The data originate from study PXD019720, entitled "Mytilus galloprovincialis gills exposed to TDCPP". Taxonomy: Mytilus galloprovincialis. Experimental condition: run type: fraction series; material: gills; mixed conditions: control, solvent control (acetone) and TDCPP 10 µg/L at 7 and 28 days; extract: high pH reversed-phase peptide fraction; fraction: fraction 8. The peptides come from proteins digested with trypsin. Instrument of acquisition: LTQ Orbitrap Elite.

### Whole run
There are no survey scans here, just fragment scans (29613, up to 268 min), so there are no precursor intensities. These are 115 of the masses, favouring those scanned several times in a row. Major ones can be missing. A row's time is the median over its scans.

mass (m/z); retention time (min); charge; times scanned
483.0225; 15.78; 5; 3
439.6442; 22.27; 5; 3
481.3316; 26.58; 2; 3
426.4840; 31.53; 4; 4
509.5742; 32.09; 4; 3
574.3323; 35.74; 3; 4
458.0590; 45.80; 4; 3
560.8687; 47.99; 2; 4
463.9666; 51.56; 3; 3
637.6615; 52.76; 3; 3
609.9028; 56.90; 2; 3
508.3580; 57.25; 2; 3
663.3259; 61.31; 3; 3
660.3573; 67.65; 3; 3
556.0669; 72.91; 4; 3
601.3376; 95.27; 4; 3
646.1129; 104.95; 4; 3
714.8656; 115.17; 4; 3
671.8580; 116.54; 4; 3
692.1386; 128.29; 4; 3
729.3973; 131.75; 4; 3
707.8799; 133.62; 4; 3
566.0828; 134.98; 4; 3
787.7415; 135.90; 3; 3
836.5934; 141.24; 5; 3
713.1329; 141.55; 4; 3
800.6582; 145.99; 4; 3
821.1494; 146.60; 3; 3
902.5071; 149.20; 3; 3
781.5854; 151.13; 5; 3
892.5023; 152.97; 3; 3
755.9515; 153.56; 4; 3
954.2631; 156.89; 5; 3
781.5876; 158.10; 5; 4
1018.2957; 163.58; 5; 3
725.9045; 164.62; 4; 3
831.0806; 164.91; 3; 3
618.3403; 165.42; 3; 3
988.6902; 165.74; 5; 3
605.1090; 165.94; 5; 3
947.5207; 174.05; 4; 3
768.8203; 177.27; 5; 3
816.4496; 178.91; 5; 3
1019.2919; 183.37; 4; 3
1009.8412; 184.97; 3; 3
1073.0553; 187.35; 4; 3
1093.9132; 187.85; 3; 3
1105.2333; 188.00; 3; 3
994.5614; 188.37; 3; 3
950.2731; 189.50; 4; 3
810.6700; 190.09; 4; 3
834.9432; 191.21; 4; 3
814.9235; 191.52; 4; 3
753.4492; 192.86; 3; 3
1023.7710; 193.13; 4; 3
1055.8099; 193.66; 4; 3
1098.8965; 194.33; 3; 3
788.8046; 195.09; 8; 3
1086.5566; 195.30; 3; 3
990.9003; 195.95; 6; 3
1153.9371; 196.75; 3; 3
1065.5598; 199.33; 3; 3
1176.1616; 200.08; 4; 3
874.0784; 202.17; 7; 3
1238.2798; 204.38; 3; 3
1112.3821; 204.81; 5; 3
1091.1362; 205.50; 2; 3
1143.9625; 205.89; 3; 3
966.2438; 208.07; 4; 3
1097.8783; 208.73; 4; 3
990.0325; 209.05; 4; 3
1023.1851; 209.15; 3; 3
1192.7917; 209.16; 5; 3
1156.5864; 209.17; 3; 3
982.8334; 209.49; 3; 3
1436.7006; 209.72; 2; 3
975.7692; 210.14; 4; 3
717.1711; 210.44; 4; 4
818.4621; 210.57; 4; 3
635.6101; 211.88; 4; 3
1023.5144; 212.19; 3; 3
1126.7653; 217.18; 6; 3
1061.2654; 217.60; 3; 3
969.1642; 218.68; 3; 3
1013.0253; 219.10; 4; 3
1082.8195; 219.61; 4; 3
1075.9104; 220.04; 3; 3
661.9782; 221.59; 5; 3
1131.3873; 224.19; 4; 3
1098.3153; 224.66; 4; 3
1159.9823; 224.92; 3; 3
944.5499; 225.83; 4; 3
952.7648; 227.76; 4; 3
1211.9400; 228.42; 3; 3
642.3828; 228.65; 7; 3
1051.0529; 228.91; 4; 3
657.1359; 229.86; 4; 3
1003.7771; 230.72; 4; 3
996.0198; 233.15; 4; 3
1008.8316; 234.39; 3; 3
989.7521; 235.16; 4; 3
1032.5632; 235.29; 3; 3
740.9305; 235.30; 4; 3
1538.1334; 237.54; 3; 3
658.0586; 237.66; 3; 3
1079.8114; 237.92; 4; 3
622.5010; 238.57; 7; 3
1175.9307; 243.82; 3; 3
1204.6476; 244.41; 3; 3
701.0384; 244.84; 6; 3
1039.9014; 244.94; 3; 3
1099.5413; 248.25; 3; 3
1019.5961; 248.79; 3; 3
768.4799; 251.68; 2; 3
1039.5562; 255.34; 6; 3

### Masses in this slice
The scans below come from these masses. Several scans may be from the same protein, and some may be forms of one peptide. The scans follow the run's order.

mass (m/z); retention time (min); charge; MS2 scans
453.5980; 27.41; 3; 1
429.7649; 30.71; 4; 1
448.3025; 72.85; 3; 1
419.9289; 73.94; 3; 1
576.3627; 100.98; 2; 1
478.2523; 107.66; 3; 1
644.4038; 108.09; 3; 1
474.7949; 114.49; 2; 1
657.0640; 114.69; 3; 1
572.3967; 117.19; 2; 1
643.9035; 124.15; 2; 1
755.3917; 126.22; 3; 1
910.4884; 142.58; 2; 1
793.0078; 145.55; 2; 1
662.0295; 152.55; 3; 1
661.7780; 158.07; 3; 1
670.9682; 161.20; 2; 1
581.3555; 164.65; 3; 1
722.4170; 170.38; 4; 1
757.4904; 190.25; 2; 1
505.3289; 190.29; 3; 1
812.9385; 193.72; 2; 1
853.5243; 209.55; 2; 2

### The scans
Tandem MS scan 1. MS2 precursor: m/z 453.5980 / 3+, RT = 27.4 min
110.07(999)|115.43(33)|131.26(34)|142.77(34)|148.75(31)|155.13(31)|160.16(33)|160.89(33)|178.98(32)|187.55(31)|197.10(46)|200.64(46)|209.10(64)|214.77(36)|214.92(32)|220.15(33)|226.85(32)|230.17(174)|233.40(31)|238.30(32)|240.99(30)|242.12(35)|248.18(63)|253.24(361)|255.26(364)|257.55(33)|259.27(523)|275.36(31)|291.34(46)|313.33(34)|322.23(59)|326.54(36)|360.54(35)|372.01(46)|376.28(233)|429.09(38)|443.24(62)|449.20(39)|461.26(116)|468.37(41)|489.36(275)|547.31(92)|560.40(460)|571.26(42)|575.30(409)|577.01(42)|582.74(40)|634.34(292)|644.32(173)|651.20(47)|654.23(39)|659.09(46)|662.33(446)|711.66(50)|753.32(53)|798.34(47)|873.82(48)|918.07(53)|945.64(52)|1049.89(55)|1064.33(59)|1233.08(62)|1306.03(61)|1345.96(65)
Candidate peptides:
1) (+229.16)-GSSNSHAIK(+229.16)	high
From: Small subunit ribosomal protein S5e (MGAL_10B090487, A0A8B6CES0)
Fragment matches:
376.28	y1+
489.36	y2+
560.40	y3+
461.26	b3+
575.30	b4+
662.33	b5+
443.24	b3-H2O+
644.32	b5-H2O+
547.31	a4+
634.34	a5+
209.10	int(HA)
110.07	imm(H)
230.17	tag ion

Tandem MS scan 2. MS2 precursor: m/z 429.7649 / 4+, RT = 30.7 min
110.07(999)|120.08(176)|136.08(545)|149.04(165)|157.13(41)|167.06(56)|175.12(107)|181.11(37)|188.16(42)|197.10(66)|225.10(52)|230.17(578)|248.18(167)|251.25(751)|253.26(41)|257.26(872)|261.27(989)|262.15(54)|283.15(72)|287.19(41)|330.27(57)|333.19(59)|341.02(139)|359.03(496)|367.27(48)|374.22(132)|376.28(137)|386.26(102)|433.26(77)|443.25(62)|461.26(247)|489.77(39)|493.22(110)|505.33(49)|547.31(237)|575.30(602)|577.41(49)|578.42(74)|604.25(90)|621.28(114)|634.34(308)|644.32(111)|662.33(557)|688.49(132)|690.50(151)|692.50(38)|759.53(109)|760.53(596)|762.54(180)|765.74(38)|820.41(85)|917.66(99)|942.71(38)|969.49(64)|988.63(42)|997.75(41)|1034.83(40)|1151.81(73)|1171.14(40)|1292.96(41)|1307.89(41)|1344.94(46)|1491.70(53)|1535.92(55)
Relative to scan 1, the neutral mass is about 357.26 Da heavier. Shared peaks include that scan's b3+, b4+, b5+ and y1+. Shifted by that mass: scan 1's y3+ to 917.66 (y4+ here).
Candidate peptides:
1) (+229.16)-GSSNSHAIK(+229.16)K(+229.16)	high
From: Small subunit ribosomal protein S5e (MGAL_10B090487, A0A8B6CES0)
Fragment matches:
376.28	y1+
367.27	y2++
917.66	y4+
287.19	b1+
374.22	b2+
461.26	b3+
575.30	b4+
662.33	b5+
443.25	b3-H2O+
644.32	b5-H2O+
433.26	a3+
547.31	a4+
634.34	a5+
110.07	imm(H)
230.17	tag ion

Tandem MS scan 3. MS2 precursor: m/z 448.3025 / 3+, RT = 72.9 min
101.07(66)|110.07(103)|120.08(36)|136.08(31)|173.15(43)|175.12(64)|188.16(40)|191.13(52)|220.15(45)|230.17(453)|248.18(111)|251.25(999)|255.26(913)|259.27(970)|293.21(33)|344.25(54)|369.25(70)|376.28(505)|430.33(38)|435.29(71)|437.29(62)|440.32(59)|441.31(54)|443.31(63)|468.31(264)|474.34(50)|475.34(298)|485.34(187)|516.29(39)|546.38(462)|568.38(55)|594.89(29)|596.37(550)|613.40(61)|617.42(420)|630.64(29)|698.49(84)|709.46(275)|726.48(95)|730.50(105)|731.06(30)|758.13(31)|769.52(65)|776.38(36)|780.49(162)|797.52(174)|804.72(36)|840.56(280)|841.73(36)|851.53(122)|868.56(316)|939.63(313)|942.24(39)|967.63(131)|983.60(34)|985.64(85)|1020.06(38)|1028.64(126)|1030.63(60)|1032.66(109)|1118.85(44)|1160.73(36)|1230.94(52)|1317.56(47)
Candidate peptides:
1) (+229.16)-RVQLAAVK(+229.16)	high
From: TEPP protein (MGAL_10B057165, A0A8B6EWV8)
Fragment matches:
376.28	y1+
475.34	y2+
546.38	y3+
617.42	y4+
730.50	y5+
485.34	b2+
613.40	b3+
726.48	b4+
797.52	b5+
868.56	b6+
967.63	b7+
468.31	b2-NH3+
596.37	b3-NH3+
709.46	b4-NH3+
780.49	b5-NH3+
851.53	b6-NH3+
698.49	a4+
769.52	a5+
840.56	a6+
939.63	a7+
101.07	imm(Q)
230.17	tag ion

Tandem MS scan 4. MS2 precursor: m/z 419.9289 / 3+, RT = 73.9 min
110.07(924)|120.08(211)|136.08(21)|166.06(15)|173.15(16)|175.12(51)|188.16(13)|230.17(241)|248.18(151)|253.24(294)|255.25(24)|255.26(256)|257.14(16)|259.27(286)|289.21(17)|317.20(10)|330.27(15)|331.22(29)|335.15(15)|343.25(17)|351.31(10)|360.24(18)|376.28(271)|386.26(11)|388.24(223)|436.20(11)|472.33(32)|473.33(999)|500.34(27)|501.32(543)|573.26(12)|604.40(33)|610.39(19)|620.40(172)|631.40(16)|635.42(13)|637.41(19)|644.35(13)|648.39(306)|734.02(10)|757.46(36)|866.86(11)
Candidate peptides:
1) (+229.16)-TGIFHPK(+229.16)	high
From: TEPP protein (MGAL_10B057165, A0A8B6EWV8)
Fragment matches:
376.28	y1+
473.33	y2+
610.39	y3+
757.46	y4+
331.22	b1+
388.24	b2+
501.32	b3+
648.39	b4+
360.24	a2+
620.40	a4+
110.07	imm(H)
120.08	imm(F)
230.17	tag ion

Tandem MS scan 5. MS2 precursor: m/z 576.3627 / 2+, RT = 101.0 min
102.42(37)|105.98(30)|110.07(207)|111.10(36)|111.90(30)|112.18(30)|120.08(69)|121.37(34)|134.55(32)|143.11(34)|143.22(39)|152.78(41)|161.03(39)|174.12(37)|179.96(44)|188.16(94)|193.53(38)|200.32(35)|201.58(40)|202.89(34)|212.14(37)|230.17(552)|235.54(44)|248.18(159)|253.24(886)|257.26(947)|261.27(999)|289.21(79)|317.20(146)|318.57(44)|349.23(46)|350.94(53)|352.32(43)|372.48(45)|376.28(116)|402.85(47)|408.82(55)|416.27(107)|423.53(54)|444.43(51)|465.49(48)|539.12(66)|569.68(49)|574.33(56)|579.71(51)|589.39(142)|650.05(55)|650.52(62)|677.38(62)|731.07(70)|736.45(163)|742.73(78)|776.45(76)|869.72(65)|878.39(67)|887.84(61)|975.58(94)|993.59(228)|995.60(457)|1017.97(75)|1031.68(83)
Candidate peptides:
1) (+229.16)-SVFGGVK(+229.16)	fairly high
From: Choline dehydrogenase (MGAL_10B092287, A0A8B6C6X3)
Fragment matches:
376.28	y1+
589.39	y4+
736.45	y5+
317.20	b1+
416.27	b2+
677.38	b5+
776.45	b6+
289.21	a1+
120.08	imm(F)
230.17	tag ion

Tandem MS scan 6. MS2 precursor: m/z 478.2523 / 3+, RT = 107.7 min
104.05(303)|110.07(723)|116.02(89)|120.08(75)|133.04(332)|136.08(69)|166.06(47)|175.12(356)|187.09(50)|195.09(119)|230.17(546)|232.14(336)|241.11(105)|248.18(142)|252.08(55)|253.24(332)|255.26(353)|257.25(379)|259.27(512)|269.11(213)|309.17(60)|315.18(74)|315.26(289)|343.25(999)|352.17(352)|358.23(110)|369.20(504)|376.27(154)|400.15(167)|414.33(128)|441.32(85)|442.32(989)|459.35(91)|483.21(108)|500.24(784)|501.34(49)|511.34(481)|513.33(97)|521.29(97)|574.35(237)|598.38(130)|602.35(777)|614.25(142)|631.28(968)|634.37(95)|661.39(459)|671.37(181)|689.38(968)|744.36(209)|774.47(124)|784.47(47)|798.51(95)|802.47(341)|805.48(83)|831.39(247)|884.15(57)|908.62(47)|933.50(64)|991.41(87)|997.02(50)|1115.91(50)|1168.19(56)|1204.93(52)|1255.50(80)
Candidate peptides:
1) (+229.16)-LVC(+57.02)SLMMHGR	high
From: Small subunit ribosomal protein S5e (MGAL_10B090487, A0A8B6CES0)
Fragment matches:
175.12	y1+
232.14	y2+
369.20	y3+
500.24	y4+
631.28	y5+
744.36	y6+
831.39	y7+
343.25	b1+
442.32	b2+
602.35	b3+
689.38	b4+
802.47	b5+
933.50	b6+
352.17	y3-NH3+
483.21	y4-NH3+
614.25	y5-NH3+
671.37	b4-H2O+
315.26	a1+
414.33	a2+
574.35	a3+
661.39	a4+
774.47	a5+
195.09	int(HG)
241.11	int(MH-CO)
269.11	int(MH)
400.15	int(MMH)
104.05	imm(M)
110.07	imm(H)
133.04	imm(C(cam))
230.17	tag ion

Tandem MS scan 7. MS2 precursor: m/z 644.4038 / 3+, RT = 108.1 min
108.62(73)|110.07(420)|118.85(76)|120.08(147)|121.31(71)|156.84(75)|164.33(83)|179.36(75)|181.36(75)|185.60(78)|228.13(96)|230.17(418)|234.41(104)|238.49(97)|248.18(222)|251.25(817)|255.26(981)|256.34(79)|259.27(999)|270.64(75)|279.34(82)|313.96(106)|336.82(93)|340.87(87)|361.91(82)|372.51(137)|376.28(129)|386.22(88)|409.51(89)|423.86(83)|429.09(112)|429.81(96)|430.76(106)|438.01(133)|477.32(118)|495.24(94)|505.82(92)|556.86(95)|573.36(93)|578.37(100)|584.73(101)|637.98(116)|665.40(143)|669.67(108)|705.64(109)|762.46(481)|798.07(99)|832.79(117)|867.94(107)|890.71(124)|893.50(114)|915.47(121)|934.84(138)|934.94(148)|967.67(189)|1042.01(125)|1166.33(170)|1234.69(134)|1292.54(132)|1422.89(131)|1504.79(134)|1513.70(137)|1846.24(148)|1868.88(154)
Candidate peptides:
1) (+229.16)-GK(+229.16)PIIAMPSTTK(+229.16)	fairly high
From: Acetyl-CoA hydrolase (MGAL_10B076283, A0A8B6CDR5)
Fragment matches:
376.28	y1+
477.32	y2+
578.37	y3+
665.40	y4+
762.46	y5+
893.50	y6+
967.67	b5+
230.17	tag ion

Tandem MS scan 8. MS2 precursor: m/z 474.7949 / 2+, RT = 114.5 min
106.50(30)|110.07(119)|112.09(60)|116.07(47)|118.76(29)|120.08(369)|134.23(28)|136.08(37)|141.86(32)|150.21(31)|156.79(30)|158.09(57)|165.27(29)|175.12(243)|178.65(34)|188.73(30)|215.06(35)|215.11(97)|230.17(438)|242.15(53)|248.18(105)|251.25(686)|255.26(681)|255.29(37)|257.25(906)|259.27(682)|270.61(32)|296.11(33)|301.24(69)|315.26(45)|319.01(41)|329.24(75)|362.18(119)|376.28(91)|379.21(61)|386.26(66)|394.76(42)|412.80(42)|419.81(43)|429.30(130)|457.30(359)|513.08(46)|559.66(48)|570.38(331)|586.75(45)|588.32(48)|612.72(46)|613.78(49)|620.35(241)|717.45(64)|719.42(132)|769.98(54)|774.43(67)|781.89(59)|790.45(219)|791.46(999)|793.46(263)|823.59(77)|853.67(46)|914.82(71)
Candidate peptides:
1) (+229.16)-VGALFGR	medium
From: Poly [ADP-ribose] polymerase (MGAL_10B083871, A0A8B6CDI4), if the peptide is right
Fragment matches:
175.12	y1+
379.21	y3+
620.35	y6+
329.24	b1+
386.26	b2+
457.30	b3+
570.38	b4+
717.45	b5+
158.09	y1-NH3+
215.11	y2-NH3+
362.18	y3-NH3+
301.24	a1+
429.30	a3+
242.15	int(GAL)
112.09	imm(R-NH3)
120.08	imm(F)
230.17	tag ion

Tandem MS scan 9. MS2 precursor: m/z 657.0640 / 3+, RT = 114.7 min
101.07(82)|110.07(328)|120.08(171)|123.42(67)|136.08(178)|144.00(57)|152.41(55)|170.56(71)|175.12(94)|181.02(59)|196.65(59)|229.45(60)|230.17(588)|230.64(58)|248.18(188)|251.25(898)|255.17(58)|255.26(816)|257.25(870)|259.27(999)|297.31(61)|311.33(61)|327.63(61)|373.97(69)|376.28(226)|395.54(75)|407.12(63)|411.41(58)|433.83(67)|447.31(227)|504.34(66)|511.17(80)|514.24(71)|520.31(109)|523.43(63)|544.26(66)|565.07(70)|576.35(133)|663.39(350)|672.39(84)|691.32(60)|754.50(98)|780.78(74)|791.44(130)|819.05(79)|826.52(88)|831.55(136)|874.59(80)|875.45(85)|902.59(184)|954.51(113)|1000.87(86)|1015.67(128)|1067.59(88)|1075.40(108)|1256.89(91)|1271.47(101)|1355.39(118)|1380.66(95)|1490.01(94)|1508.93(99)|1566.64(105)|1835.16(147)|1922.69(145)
Candidate peptides:
1) (+229.16)-K(+229.16)MLALYQSEAK(+229.16)	high
From: Succinate dehydrogenase [ubiquinone] iron-sulfur subunit, mitochondrial (MGAL_10B013957, A0A8B6BH70)
Fragment matches:
376.28	y1+
447.31	y2+
576.35	y3+
663.39	y4+
791.44	y5+
954.51	y6+
1067.59	y7+
831.55	b3+
902.59	b4+
1015.67	b5+
874.59	a4+
101.07	imm(Q)
136.08	imm(Y)
230.17	tag ion

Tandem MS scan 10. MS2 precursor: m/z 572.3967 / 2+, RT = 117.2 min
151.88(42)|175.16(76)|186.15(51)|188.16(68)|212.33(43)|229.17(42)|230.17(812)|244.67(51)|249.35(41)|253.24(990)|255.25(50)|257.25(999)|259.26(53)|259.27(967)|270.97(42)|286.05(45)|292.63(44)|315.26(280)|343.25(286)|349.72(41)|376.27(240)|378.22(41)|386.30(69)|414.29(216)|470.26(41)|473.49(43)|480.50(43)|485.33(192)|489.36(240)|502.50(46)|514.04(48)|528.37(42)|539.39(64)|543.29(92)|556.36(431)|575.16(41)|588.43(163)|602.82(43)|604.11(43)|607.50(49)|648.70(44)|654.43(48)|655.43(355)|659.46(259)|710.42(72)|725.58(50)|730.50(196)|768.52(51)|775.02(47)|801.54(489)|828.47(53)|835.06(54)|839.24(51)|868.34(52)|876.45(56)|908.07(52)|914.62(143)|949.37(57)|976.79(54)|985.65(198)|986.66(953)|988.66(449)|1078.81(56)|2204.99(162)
Candidate peptides:
1) (+229.16)-LAAAVLK(+229.16)	high
From: Ribosomal protein L19 (MGAL_10B048134, A0A8B6C9W6)
Fragment matches:
376.27	y1+
489.36	y2+
588.43	y3+
659.46	y4+
730.50	y5+
801.54	y6+
343.25	b1+
414.29	b2+
485.33	b3+
556.36	b4+
655.43	b5+
768.52	b6+
315.26	a1+
386.30	a2+
528.37	a4+
230.17	tag ion

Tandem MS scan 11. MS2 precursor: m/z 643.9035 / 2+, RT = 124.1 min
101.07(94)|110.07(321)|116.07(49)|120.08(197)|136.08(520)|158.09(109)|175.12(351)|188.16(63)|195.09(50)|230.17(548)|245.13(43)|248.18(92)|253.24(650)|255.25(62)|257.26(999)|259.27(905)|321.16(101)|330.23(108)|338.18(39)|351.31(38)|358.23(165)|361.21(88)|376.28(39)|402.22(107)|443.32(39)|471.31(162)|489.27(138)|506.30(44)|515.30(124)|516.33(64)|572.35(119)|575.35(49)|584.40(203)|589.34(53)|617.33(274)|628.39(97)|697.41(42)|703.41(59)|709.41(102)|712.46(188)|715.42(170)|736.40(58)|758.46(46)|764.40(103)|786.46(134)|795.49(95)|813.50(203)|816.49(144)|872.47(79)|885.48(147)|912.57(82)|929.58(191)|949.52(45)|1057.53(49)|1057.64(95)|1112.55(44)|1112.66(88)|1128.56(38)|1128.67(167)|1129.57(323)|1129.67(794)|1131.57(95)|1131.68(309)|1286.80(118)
Candidate peptides:
1) (+229.16)-QLLQTVISR	high
From: Tumor necrosis factor alpha-induced protein 8-like protein (MGAL_10B030044, A0A8B6EHT2)
Fragment matches:
175.12	y1+
575.35	y5+
703.41	y6+
816.49	y7+
929.58	y8+
358.23	b1+
471.31	b2+
584.40	b3+
712.46	b4+
813.50	b5+
912.57	b6+
158.09	y1-NH3+
245.13	y2-NH3+
795.49	b5-H2O+
330.23	a1+
443.32	a2+
1286.80	parent+
101.07	imm(Q)
230.17	tag ion

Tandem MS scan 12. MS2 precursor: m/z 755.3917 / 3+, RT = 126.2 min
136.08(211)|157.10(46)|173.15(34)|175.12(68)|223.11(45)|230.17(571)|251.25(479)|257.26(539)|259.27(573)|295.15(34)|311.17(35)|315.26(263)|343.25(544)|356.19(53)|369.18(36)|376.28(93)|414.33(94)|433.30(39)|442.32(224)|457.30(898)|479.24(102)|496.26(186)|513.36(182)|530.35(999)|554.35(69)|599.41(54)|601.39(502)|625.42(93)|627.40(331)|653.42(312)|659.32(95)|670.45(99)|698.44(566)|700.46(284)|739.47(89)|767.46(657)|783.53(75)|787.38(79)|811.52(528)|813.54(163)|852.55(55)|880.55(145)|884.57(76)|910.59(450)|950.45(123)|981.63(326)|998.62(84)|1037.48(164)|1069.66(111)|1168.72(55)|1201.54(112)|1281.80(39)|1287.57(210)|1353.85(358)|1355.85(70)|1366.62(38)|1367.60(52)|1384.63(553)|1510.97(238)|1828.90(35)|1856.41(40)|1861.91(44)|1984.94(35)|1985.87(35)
Candidate peptides:
1) (+229.16)-INPVNIPSYSYQYPSHR	high
From: TEPP protein (MGAL_10B057165, A0A8B6EWV8)
Fragment matches:
175.12	y1+
496.26	y4+
659.32	y5+
787.38	y6+
950.45	y7+
1037.48	y8+
1287.57	y10+
1384.63	y11+
343.25	b1+
457.30	b2+
554.35	b3+
653.42	b4+
767.46	b5+
880.55	b6+
295.15	y2-NH3+
479.24	y4-NH3+
1366.62	y11-H2O+
1367.60	y11-NH3+
315.26	a1+
625.42	a4+
739.47	a5+
852.55	a6+
311.17	int(NPV)
136.08	imm(Y)
230.17	tag ion

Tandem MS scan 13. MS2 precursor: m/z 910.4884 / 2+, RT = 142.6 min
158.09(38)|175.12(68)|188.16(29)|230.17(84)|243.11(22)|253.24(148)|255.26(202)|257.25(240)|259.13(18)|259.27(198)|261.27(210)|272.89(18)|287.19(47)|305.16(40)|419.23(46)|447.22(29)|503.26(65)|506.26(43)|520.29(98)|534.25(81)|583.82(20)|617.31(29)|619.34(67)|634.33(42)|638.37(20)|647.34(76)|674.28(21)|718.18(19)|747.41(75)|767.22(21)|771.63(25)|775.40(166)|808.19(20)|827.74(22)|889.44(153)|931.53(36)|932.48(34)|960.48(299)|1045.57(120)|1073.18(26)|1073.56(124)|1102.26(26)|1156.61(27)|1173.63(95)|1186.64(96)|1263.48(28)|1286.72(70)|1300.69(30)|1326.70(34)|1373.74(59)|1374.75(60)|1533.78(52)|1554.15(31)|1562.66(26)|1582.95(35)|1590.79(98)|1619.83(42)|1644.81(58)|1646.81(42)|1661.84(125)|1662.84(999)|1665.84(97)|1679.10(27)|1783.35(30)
Candidate peptides:
1) (+229.16)-GC(+57.02)SLQNAILNPTFR	high
From: Heat shock 70kDa protein 4 (MGAL_10B001456, A0A8B6HQH7)
Fragment matches:
175.12	y1+
520.29	y4+
634.33	y5+
747.41	y6+
931.53	y8+
1045.57	y9+
1173.63	y10+
1286.72	y11+
1373.74	y12+
1533.78	y13+
287.19	b1+
447.22	b2+
534.25	b3+
647.34	b4+
775.40	b5+
889.44	b6+
960.48	b7+
1073.56	b8+
1186.64	b9+
1300.69	b10+
158.09	y1-NH3+
305.16	y2-NH3+
503.26	y4-NH3+
617.31	y5-NH3+
1156.61	y10-NH3+
419.23	a2+
506.26	a3+
619.34	a4+
932.48	a7+
230.17	tag ion
1374.75	y12+ isotope

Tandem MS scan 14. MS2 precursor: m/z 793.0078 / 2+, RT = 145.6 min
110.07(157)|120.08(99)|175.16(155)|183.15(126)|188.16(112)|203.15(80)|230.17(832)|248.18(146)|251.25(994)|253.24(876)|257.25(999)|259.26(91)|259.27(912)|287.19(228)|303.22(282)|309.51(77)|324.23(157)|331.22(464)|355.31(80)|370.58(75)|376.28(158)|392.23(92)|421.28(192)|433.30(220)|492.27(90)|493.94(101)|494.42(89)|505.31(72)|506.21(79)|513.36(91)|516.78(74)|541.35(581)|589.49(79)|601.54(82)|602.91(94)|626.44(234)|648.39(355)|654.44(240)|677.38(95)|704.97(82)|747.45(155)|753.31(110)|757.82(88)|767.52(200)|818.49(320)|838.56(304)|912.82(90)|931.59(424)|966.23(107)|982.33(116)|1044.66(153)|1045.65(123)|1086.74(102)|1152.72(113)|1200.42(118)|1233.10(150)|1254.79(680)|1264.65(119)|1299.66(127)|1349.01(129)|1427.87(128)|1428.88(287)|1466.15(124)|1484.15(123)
Candidate peptides:
1) (+229.16)-TPLILAVSQGK(+229.16)	high
From: Poly [ADP-ribose] polymerase (MGAL_10B083871, A0A8B6CDI4)
Fragment matches:
376.28	y1+
433.30	y2+
648.39	y4+
747.45	y5+
818.49	y6+
931.59	y7+
1044.66	y8+
1254.79	y10+
331.22	b1+
541.35	b3+
654.44	b4+
767.52	b5+
838.56	b6+
1152.72	b9+
303.22	a1+
513.36	a3+
626.44	a4+
324.23	int(PLI)
230.17	tag ion

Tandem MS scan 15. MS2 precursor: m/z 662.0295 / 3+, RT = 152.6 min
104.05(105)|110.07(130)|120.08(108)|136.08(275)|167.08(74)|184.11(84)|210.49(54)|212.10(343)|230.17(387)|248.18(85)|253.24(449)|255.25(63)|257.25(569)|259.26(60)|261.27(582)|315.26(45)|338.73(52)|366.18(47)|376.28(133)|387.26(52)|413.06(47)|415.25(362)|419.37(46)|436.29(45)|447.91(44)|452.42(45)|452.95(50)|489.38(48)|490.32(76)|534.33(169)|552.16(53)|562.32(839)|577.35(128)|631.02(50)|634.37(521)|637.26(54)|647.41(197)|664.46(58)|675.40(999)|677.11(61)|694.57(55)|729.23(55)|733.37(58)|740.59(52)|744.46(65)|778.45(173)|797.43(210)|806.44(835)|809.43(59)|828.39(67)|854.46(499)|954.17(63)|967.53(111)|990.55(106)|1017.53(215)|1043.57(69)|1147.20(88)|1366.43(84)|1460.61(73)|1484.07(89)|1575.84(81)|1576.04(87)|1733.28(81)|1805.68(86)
Candidate peptides:
1) (+229.16)-GQFLMPNIGYGSNK(+229.16)	high
From: 60S ribosomal protein L32 (MGAL_10B075356, A0A8B6HBC0)
Fragment matches:
376.28	y1+
490.32	y2+
577.35	y3+
634.37	y4+
797.43	y5+
854.46	y6+
967.53	y7+
415.25	b2+
562.32	b3+
675.40	b4+
806.44	b5+
1017.53	b7+
387.26	a2+
534.33	a3+
647.41	a4+
778.45	a5+
184.11	int(PN-CO)
212.10	int(PN)
104.05	imm(M)
120.08	imm(F)
136.08	imm(Y)
230.17	tag ion

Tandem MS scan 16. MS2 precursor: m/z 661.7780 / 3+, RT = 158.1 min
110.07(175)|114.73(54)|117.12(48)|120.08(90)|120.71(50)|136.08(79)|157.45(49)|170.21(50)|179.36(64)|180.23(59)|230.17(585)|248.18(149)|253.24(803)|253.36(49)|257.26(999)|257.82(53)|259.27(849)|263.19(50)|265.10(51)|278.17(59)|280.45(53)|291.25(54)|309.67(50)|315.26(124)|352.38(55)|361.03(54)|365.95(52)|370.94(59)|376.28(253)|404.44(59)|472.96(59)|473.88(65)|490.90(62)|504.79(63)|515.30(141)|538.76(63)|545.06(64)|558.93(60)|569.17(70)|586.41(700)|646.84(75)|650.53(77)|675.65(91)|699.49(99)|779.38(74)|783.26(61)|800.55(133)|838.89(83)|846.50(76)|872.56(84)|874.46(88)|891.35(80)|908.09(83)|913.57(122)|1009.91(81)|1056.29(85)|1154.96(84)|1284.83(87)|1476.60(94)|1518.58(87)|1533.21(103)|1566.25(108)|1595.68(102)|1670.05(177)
Candidate peptides:
1) (+229.16)-IGDK(+229.16)VVITLPLK(+229.16)	high
From: Poly [ADP-ribose] polymerase (MGAL_10B083871, A0A8B6CDI4)
Fragment matches:
376.28	y1+
586.41	y3+
699.49	y4+
800.55	y5+
515.30	b3+
872.56	b4+
1284.83	b8+
315.26	a1+
230.17	tag ion

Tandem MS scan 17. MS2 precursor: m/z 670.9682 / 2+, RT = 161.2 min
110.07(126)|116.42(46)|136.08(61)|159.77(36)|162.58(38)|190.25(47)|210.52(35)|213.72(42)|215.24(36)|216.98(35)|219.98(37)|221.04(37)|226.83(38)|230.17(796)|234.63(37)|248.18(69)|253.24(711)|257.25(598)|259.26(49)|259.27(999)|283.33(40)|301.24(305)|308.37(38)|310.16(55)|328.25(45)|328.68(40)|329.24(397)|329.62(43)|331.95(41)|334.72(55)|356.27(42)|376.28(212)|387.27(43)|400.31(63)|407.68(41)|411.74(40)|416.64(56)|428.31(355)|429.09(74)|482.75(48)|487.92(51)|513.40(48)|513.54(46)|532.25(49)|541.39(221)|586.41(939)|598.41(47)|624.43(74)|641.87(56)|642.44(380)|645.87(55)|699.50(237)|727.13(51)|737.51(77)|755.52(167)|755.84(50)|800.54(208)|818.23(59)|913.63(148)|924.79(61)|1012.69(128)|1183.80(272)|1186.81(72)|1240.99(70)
Against scan 16, this peptide measures about 642.39 Da lighter. Recurring here: scan 16's y1+, y3+, y4+ and y5+. Moved by the same mass: that scan's b8+ to 642.44 (b4+ here).
Candidate peptides:
1) (+229.16)-VVITLPLK(+229.16)	high
From: Poly [ADP-ribose] polymerase (MGAL_10B083871, A0A8B6CDI4)
Fragment matches:
376.28	y1+
586.41	y3+
699.50	y4+
800.54	y5+
913.63	y6+
329.24	b1+
428.31	b2+
541.39	b3+
642.44	b4+
755.52	b5+
624.43	b4-H2O+
737.51	b5-H2O+
301.24	a1+
400.31	a2+
513.40	a3+
230.17	tag ion

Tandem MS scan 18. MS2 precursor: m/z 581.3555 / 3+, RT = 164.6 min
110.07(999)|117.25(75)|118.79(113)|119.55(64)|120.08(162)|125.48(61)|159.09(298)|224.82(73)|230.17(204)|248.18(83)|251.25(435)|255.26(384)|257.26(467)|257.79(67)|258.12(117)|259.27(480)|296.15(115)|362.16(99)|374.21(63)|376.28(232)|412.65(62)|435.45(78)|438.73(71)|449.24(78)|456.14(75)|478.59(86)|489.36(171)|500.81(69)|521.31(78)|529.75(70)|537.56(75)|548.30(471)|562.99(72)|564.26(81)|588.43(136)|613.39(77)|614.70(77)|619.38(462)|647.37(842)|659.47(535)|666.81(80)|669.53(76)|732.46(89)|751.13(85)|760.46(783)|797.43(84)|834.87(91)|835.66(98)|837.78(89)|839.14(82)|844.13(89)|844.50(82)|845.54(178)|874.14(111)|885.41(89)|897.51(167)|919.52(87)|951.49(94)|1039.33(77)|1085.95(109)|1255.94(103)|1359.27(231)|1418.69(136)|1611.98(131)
Candidate peptides:
1) (+229.16)-GFNVLHWAVLK(+229.16)	high
From: Poly [ADP-ribose] polymerase (MGAL_10B083871, A0A8B6CDI4)
Fragment matches:
376.28	y1+
489.36	y2+
588.43	y3+
659.47	y4+
845.54	y5+
548.30	b3+
647.37	b4+
760.46	b5+
897.51	b6+
619.38	a4+
732.46	a5+
258.12	int(WA)
110.07	imm(H)
120.08	imm(F)
159.09	imm(W)
230.17	tag ion

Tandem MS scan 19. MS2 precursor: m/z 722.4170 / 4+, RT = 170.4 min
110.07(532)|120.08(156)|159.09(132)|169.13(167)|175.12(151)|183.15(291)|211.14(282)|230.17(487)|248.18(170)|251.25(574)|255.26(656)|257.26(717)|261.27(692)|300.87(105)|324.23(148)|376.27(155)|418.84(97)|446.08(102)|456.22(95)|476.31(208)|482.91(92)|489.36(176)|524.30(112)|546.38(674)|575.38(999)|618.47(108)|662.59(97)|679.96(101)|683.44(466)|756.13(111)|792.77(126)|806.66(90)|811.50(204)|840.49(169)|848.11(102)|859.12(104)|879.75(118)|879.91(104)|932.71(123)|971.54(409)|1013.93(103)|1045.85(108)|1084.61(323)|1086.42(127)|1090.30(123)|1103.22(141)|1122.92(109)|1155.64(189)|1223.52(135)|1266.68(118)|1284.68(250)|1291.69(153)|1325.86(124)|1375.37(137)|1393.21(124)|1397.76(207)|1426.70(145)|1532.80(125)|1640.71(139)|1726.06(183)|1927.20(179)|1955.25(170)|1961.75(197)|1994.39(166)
Candidate peptides:
1) (+229.16)-VFVHGAAATPVPLIEALC(+57.02)QHGLK(+229.16)	high
From: Acetyl-CoA hydrolase (MGAL_10B076283, A0A8B6CDR5)
Fragment matches:
376.27	y1+
489.36	y2+
546.38	y3+
683.44	y4+
811.50	y5+
971.54	y6+
1084.61	y7+
1155.64	y8+
1284.68	y9+
1397.76	y10+
476.31	b2+
575.38	b3+
840.49	b6+
1266.68	y9-H2O+
324.23	int(PLI)
110.07	imm(H)
120.08	imm(F)
230.17	tag ion

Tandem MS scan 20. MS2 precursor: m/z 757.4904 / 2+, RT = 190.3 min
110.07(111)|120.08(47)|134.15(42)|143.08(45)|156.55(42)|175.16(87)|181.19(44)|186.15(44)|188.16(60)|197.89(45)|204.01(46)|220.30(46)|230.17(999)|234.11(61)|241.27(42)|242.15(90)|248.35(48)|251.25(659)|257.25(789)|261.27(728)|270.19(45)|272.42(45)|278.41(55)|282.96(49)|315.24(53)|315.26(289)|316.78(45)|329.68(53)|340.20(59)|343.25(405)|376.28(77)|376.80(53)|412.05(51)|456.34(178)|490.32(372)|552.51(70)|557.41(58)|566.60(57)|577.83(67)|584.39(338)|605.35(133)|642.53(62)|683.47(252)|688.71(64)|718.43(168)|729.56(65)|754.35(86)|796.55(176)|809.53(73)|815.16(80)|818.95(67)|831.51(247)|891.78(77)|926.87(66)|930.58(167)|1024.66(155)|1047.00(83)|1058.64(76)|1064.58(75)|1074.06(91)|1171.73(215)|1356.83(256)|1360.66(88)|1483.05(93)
Candidate peptides:
1) (+229.16)-ILQVLLDNK(+229.16)	high
From: Poly [ADP-ribose] polymerase (MGAL_10B083871, A0A8B6CDI4)
Fragment matches:
376.28	y1+
490.32	y2+
605.35	y3+
718.43	y4+
831.51	y5+
930.58	y6+
1058.64	y7+
1171.73	y8+
343.25	b1+
456.34	b2+
584.39	b3+
683.47	b4+
796.55	b5+
1024.66	b7+
315.26	a1+
230.17	tag ion

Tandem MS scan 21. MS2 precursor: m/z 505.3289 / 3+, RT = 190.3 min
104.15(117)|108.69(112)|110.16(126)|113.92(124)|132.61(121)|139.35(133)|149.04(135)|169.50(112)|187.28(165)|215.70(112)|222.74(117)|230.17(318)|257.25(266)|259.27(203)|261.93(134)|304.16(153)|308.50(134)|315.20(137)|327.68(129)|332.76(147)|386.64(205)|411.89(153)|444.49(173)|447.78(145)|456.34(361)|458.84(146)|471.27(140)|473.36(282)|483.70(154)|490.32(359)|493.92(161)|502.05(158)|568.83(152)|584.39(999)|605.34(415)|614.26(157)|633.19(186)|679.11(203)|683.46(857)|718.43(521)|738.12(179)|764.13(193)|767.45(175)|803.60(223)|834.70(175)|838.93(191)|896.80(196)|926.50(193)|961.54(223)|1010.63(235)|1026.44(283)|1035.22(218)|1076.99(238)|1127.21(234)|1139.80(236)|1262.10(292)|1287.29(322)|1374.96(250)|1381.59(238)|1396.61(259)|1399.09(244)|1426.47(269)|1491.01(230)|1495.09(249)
Same neutral mass as scan 20, at another charge and at about the same time. Recurring here: that scan's b2+, b3+, b4+, y2+, y3+ and y4+.
Candidate peptides:
1) (+229.16)-ILQVLLDNK(+229.16)	high
From: Poly [ADP-ribose] polymerase (MGAL_10B083871, A0A8B6CDI4)
Fragment matches:
490.32	y2+
605.34	y3+
718.43	y4+
456.34	b2+
584.39	b3+
683.46	b4+
230.17	tag ion

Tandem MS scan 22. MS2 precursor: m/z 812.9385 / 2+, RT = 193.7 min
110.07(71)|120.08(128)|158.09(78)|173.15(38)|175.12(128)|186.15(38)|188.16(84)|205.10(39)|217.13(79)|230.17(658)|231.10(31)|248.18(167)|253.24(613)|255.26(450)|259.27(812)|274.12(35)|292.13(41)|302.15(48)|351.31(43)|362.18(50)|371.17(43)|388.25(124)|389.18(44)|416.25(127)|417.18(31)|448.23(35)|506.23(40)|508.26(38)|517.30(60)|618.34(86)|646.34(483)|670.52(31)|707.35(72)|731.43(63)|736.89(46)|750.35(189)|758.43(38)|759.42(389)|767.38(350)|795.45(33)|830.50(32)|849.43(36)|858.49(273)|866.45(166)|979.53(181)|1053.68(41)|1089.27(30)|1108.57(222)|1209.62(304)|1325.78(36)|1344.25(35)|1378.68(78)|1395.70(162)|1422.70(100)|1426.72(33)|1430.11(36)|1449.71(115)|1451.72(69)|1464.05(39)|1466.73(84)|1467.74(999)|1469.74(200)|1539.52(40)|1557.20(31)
Candidate peptides:
1) (+229.16)-WTEIVPFGSFGR	high
From: G domain-containing protein (MGAL_10B089184, A0A8B6CJ70)
Fragment matches:
175.12	y1+
767.38	y7+
866.45	y8+
979.53	y9+
1108.57	y10+
1209.62	y11+
416.25	b1+
517.30	b2+
646.34	b3+
759.42	b4+
858.49	b5+
158.09	y1-NH3+
362.18	y3-NH3+
448.23	y4-H2O+
506.23	y5-NH3+
750.35	y7-NH3+
849.43	y8-NH3+
388.25	a1+
618.34	a3+
731.43	a4+
830.50	a5+
274.12	int(FGS-H2O)
292.13	int(FGS)
302.15	int(PFG)
389.18	int(PFGS)
120.08	imm(F)
230.17	tag ion

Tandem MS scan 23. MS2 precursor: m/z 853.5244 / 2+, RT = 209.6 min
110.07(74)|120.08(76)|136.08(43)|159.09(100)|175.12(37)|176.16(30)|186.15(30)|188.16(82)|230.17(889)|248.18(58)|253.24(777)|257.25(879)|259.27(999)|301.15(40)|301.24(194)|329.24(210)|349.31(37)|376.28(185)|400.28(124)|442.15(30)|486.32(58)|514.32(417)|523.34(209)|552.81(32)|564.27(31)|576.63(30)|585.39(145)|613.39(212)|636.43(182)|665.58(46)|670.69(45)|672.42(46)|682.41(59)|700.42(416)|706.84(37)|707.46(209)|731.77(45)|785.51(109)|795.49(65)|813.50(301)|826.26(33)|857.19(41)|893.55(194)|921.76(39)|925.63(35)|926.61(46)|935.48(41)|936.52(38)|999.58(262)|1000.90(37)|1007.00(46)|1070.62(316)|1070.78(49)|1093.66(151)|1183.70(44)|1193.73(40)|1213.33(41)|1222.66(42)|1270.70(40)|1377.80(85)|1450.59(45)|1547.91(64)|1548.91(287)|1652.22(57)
Candidate peptides:
1) (+229.16)-VANVSLWALFK(+229.16)	high
From: Small ribosomal subunit protein uS12 (MGAL_10B005683, A0A8B6DVT2)
Fragment matches:
376.28	y1+
523.34	y2+
636.43	y3+
707.46	y4+
893.55	y5+
1093.66	y7+
1377.80	y10+
329.24	b1+
400.28	b2+
514.32	b3+
613.39	b4+
700.42	b5+
813.50	b6+
999.58	b7+
1070.62	b8+
1183.70	b9+
682.41	b5-H2O+
795.49	b6-H2O+
301.24	a1+
486.32	a3+
585.39	a4+
672.42	a5+
785.51	a6+
301.15	int(NVS)
120.08	imm(F)
159.09	imm(W)
230.17	tag ion

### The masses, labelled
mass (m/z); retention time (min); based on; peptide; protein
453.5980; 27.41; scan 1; (+229.16)-GSSNSHAIK(+229.16); Small subunit ribosomal protein S5e (A0A8B6CES0)
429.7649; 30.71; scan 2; (+229.16)-GSSNSHAIK(+229.16)K(+229.16); Small subunit ribosomal protein S5e (A0A8B6CES0)
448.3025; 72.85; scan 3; (+229.16)-RVQLAAVK(+229.16); TEPP protein (A0A8B6EWV8)
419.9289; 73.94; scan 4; (+229.16)-TGIFHPK(+229.16); TEPP protein (A0A8B6EWV8)
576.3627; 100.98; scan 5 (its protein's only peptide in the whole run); (+229.16)-SVFGGVK(+229.16); Choline dehydrogenase (A0A8B6C6X3) (rests on one peptide)
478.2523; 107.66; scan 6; (+229.16)-LVC(+57.02)SLMMHGR; Small subunit ribosomal protein S5e (A0A8B6CES0)
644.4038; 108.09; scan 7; (+229.16)-GK(+229.16)PIIAMPSTTK(+229.16); Acetyl-CoA hydrolase (A0A8B6CDR5)
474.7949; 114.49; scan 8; (+229.16)-VGALFGR (uncertain); Poly [ADP-ribose] polymerase (A0A8B6CDI4), if the peptide is right
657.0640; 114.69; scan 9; (+229.16)-K(+229.16)MLALYQSEAK(+229.16); Succinate dehydrogenase [ubiquinone] iron-sulfur subunit, mitochondrial (A0A8B6BH70)
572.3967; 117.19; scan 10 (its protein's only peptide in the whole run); (+229.16)-LAAAVLK(+229.16); Ribosomal protein L19 (A0A8B6C9W6) (rests on one peptide)
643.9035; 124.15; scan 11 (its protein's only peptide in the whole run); (+229.16)-QLLQTVISR; Tumor necrosis factor alpha-induced protein 8-like protein (A0A8B6EHT2) (rests on one peptide)
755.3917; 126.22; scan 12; (+229.16)-INPVNIPSYSYQYPSHR; TEPP protein (A0A8B6EWV8)
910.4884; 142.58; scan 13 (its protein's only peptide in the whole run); (+229.16)-GC(+57.02)SLQNAILNPTFR; Heat shock 70kDa protein 4 (A0A8B6HQH7) (rests on one peptide)
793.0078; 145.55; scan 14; (+229.16)-TPLILAVSQGK(+229.16); Poly [ADP-ribose] polymerase (A0A8B6CDI4)
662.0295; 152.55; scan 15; (+229.16)-GQFLMPNIGYGSNK(+229.16); 60S ribosomal protein L32 (A0A8B6HBC0)
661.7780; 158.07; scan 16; (+229.16)-IGDK(+229.16)VVITLPLK(+229.16); Poly [ADP-ribose] polymerase (A0A8B6CDI4)
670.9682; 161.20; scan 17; (+229.16)-VVITLPLK(+229.16); Poly [ADP-ribose] polymerase (A0A8B6CDI4)
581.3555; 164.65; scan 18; (+229.16)-GFNVLHWAVLK(+229.16); Poly [ADP-ribose] polymerase (A0A8B6CDI4)
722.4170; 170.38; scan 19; (+229.16)-VFVHGAAATPVPLIEALC(+57.02)QHGLK(+229.16); Acetyl-CoA hydrolase (A0A8B6CDR5)
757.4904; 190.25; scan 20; (+229.16)-ILQVLLDNK(+229.16); Poly [ADP-ribose] polymerase (A0A8B6CDI4)
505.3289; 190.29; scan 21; (+229.16)-ILQVLLDNK(+229.16); Poly [ADP-ribose] polymerase (A0A8B6CDI4)
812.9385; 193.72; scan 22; (+229.16)-WTEIVPFGSFGR; G domain-containing protein (A0A8B6CJ70)
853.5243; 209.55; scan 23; (+229.16)-VANVSLWALFK(+229.16); Small ribosomal subunit protein uS12 (A0A8B6DVT2)

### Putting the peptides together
- Scans 1, 2 and 6: 3 peptides of Small subunit ribosomal protein S5e (MGAL_10B090487, A0A8B6CES0). These scans cover residues 73-82 and 184-193 of its 205 residues.
- Scans 3, 4 and 12: 3 peptides of TEPP protein (MGAL_10B057165, A0A8B6EWV8). These scans cover residues 14-45 of its 206 residues.
- Scans 7 and 19: 2 peptides of Acetyl-CoA hydrolase (MGAL_10B076283, A0A8B6CDR5). These scans cover residues 304-326 and 632-643 of its 716 residues.
- Scans 14, 16, 17, 18, 20 and 21: 5 peptides of Poly [ADP-ribose] polymerase (MGAL_10B083871, A0A8B6CDI4). These scans cover residues 258-269, 537-545, 624-634 and 694-704 of its 1012 residues. Scan 8 may belong here too.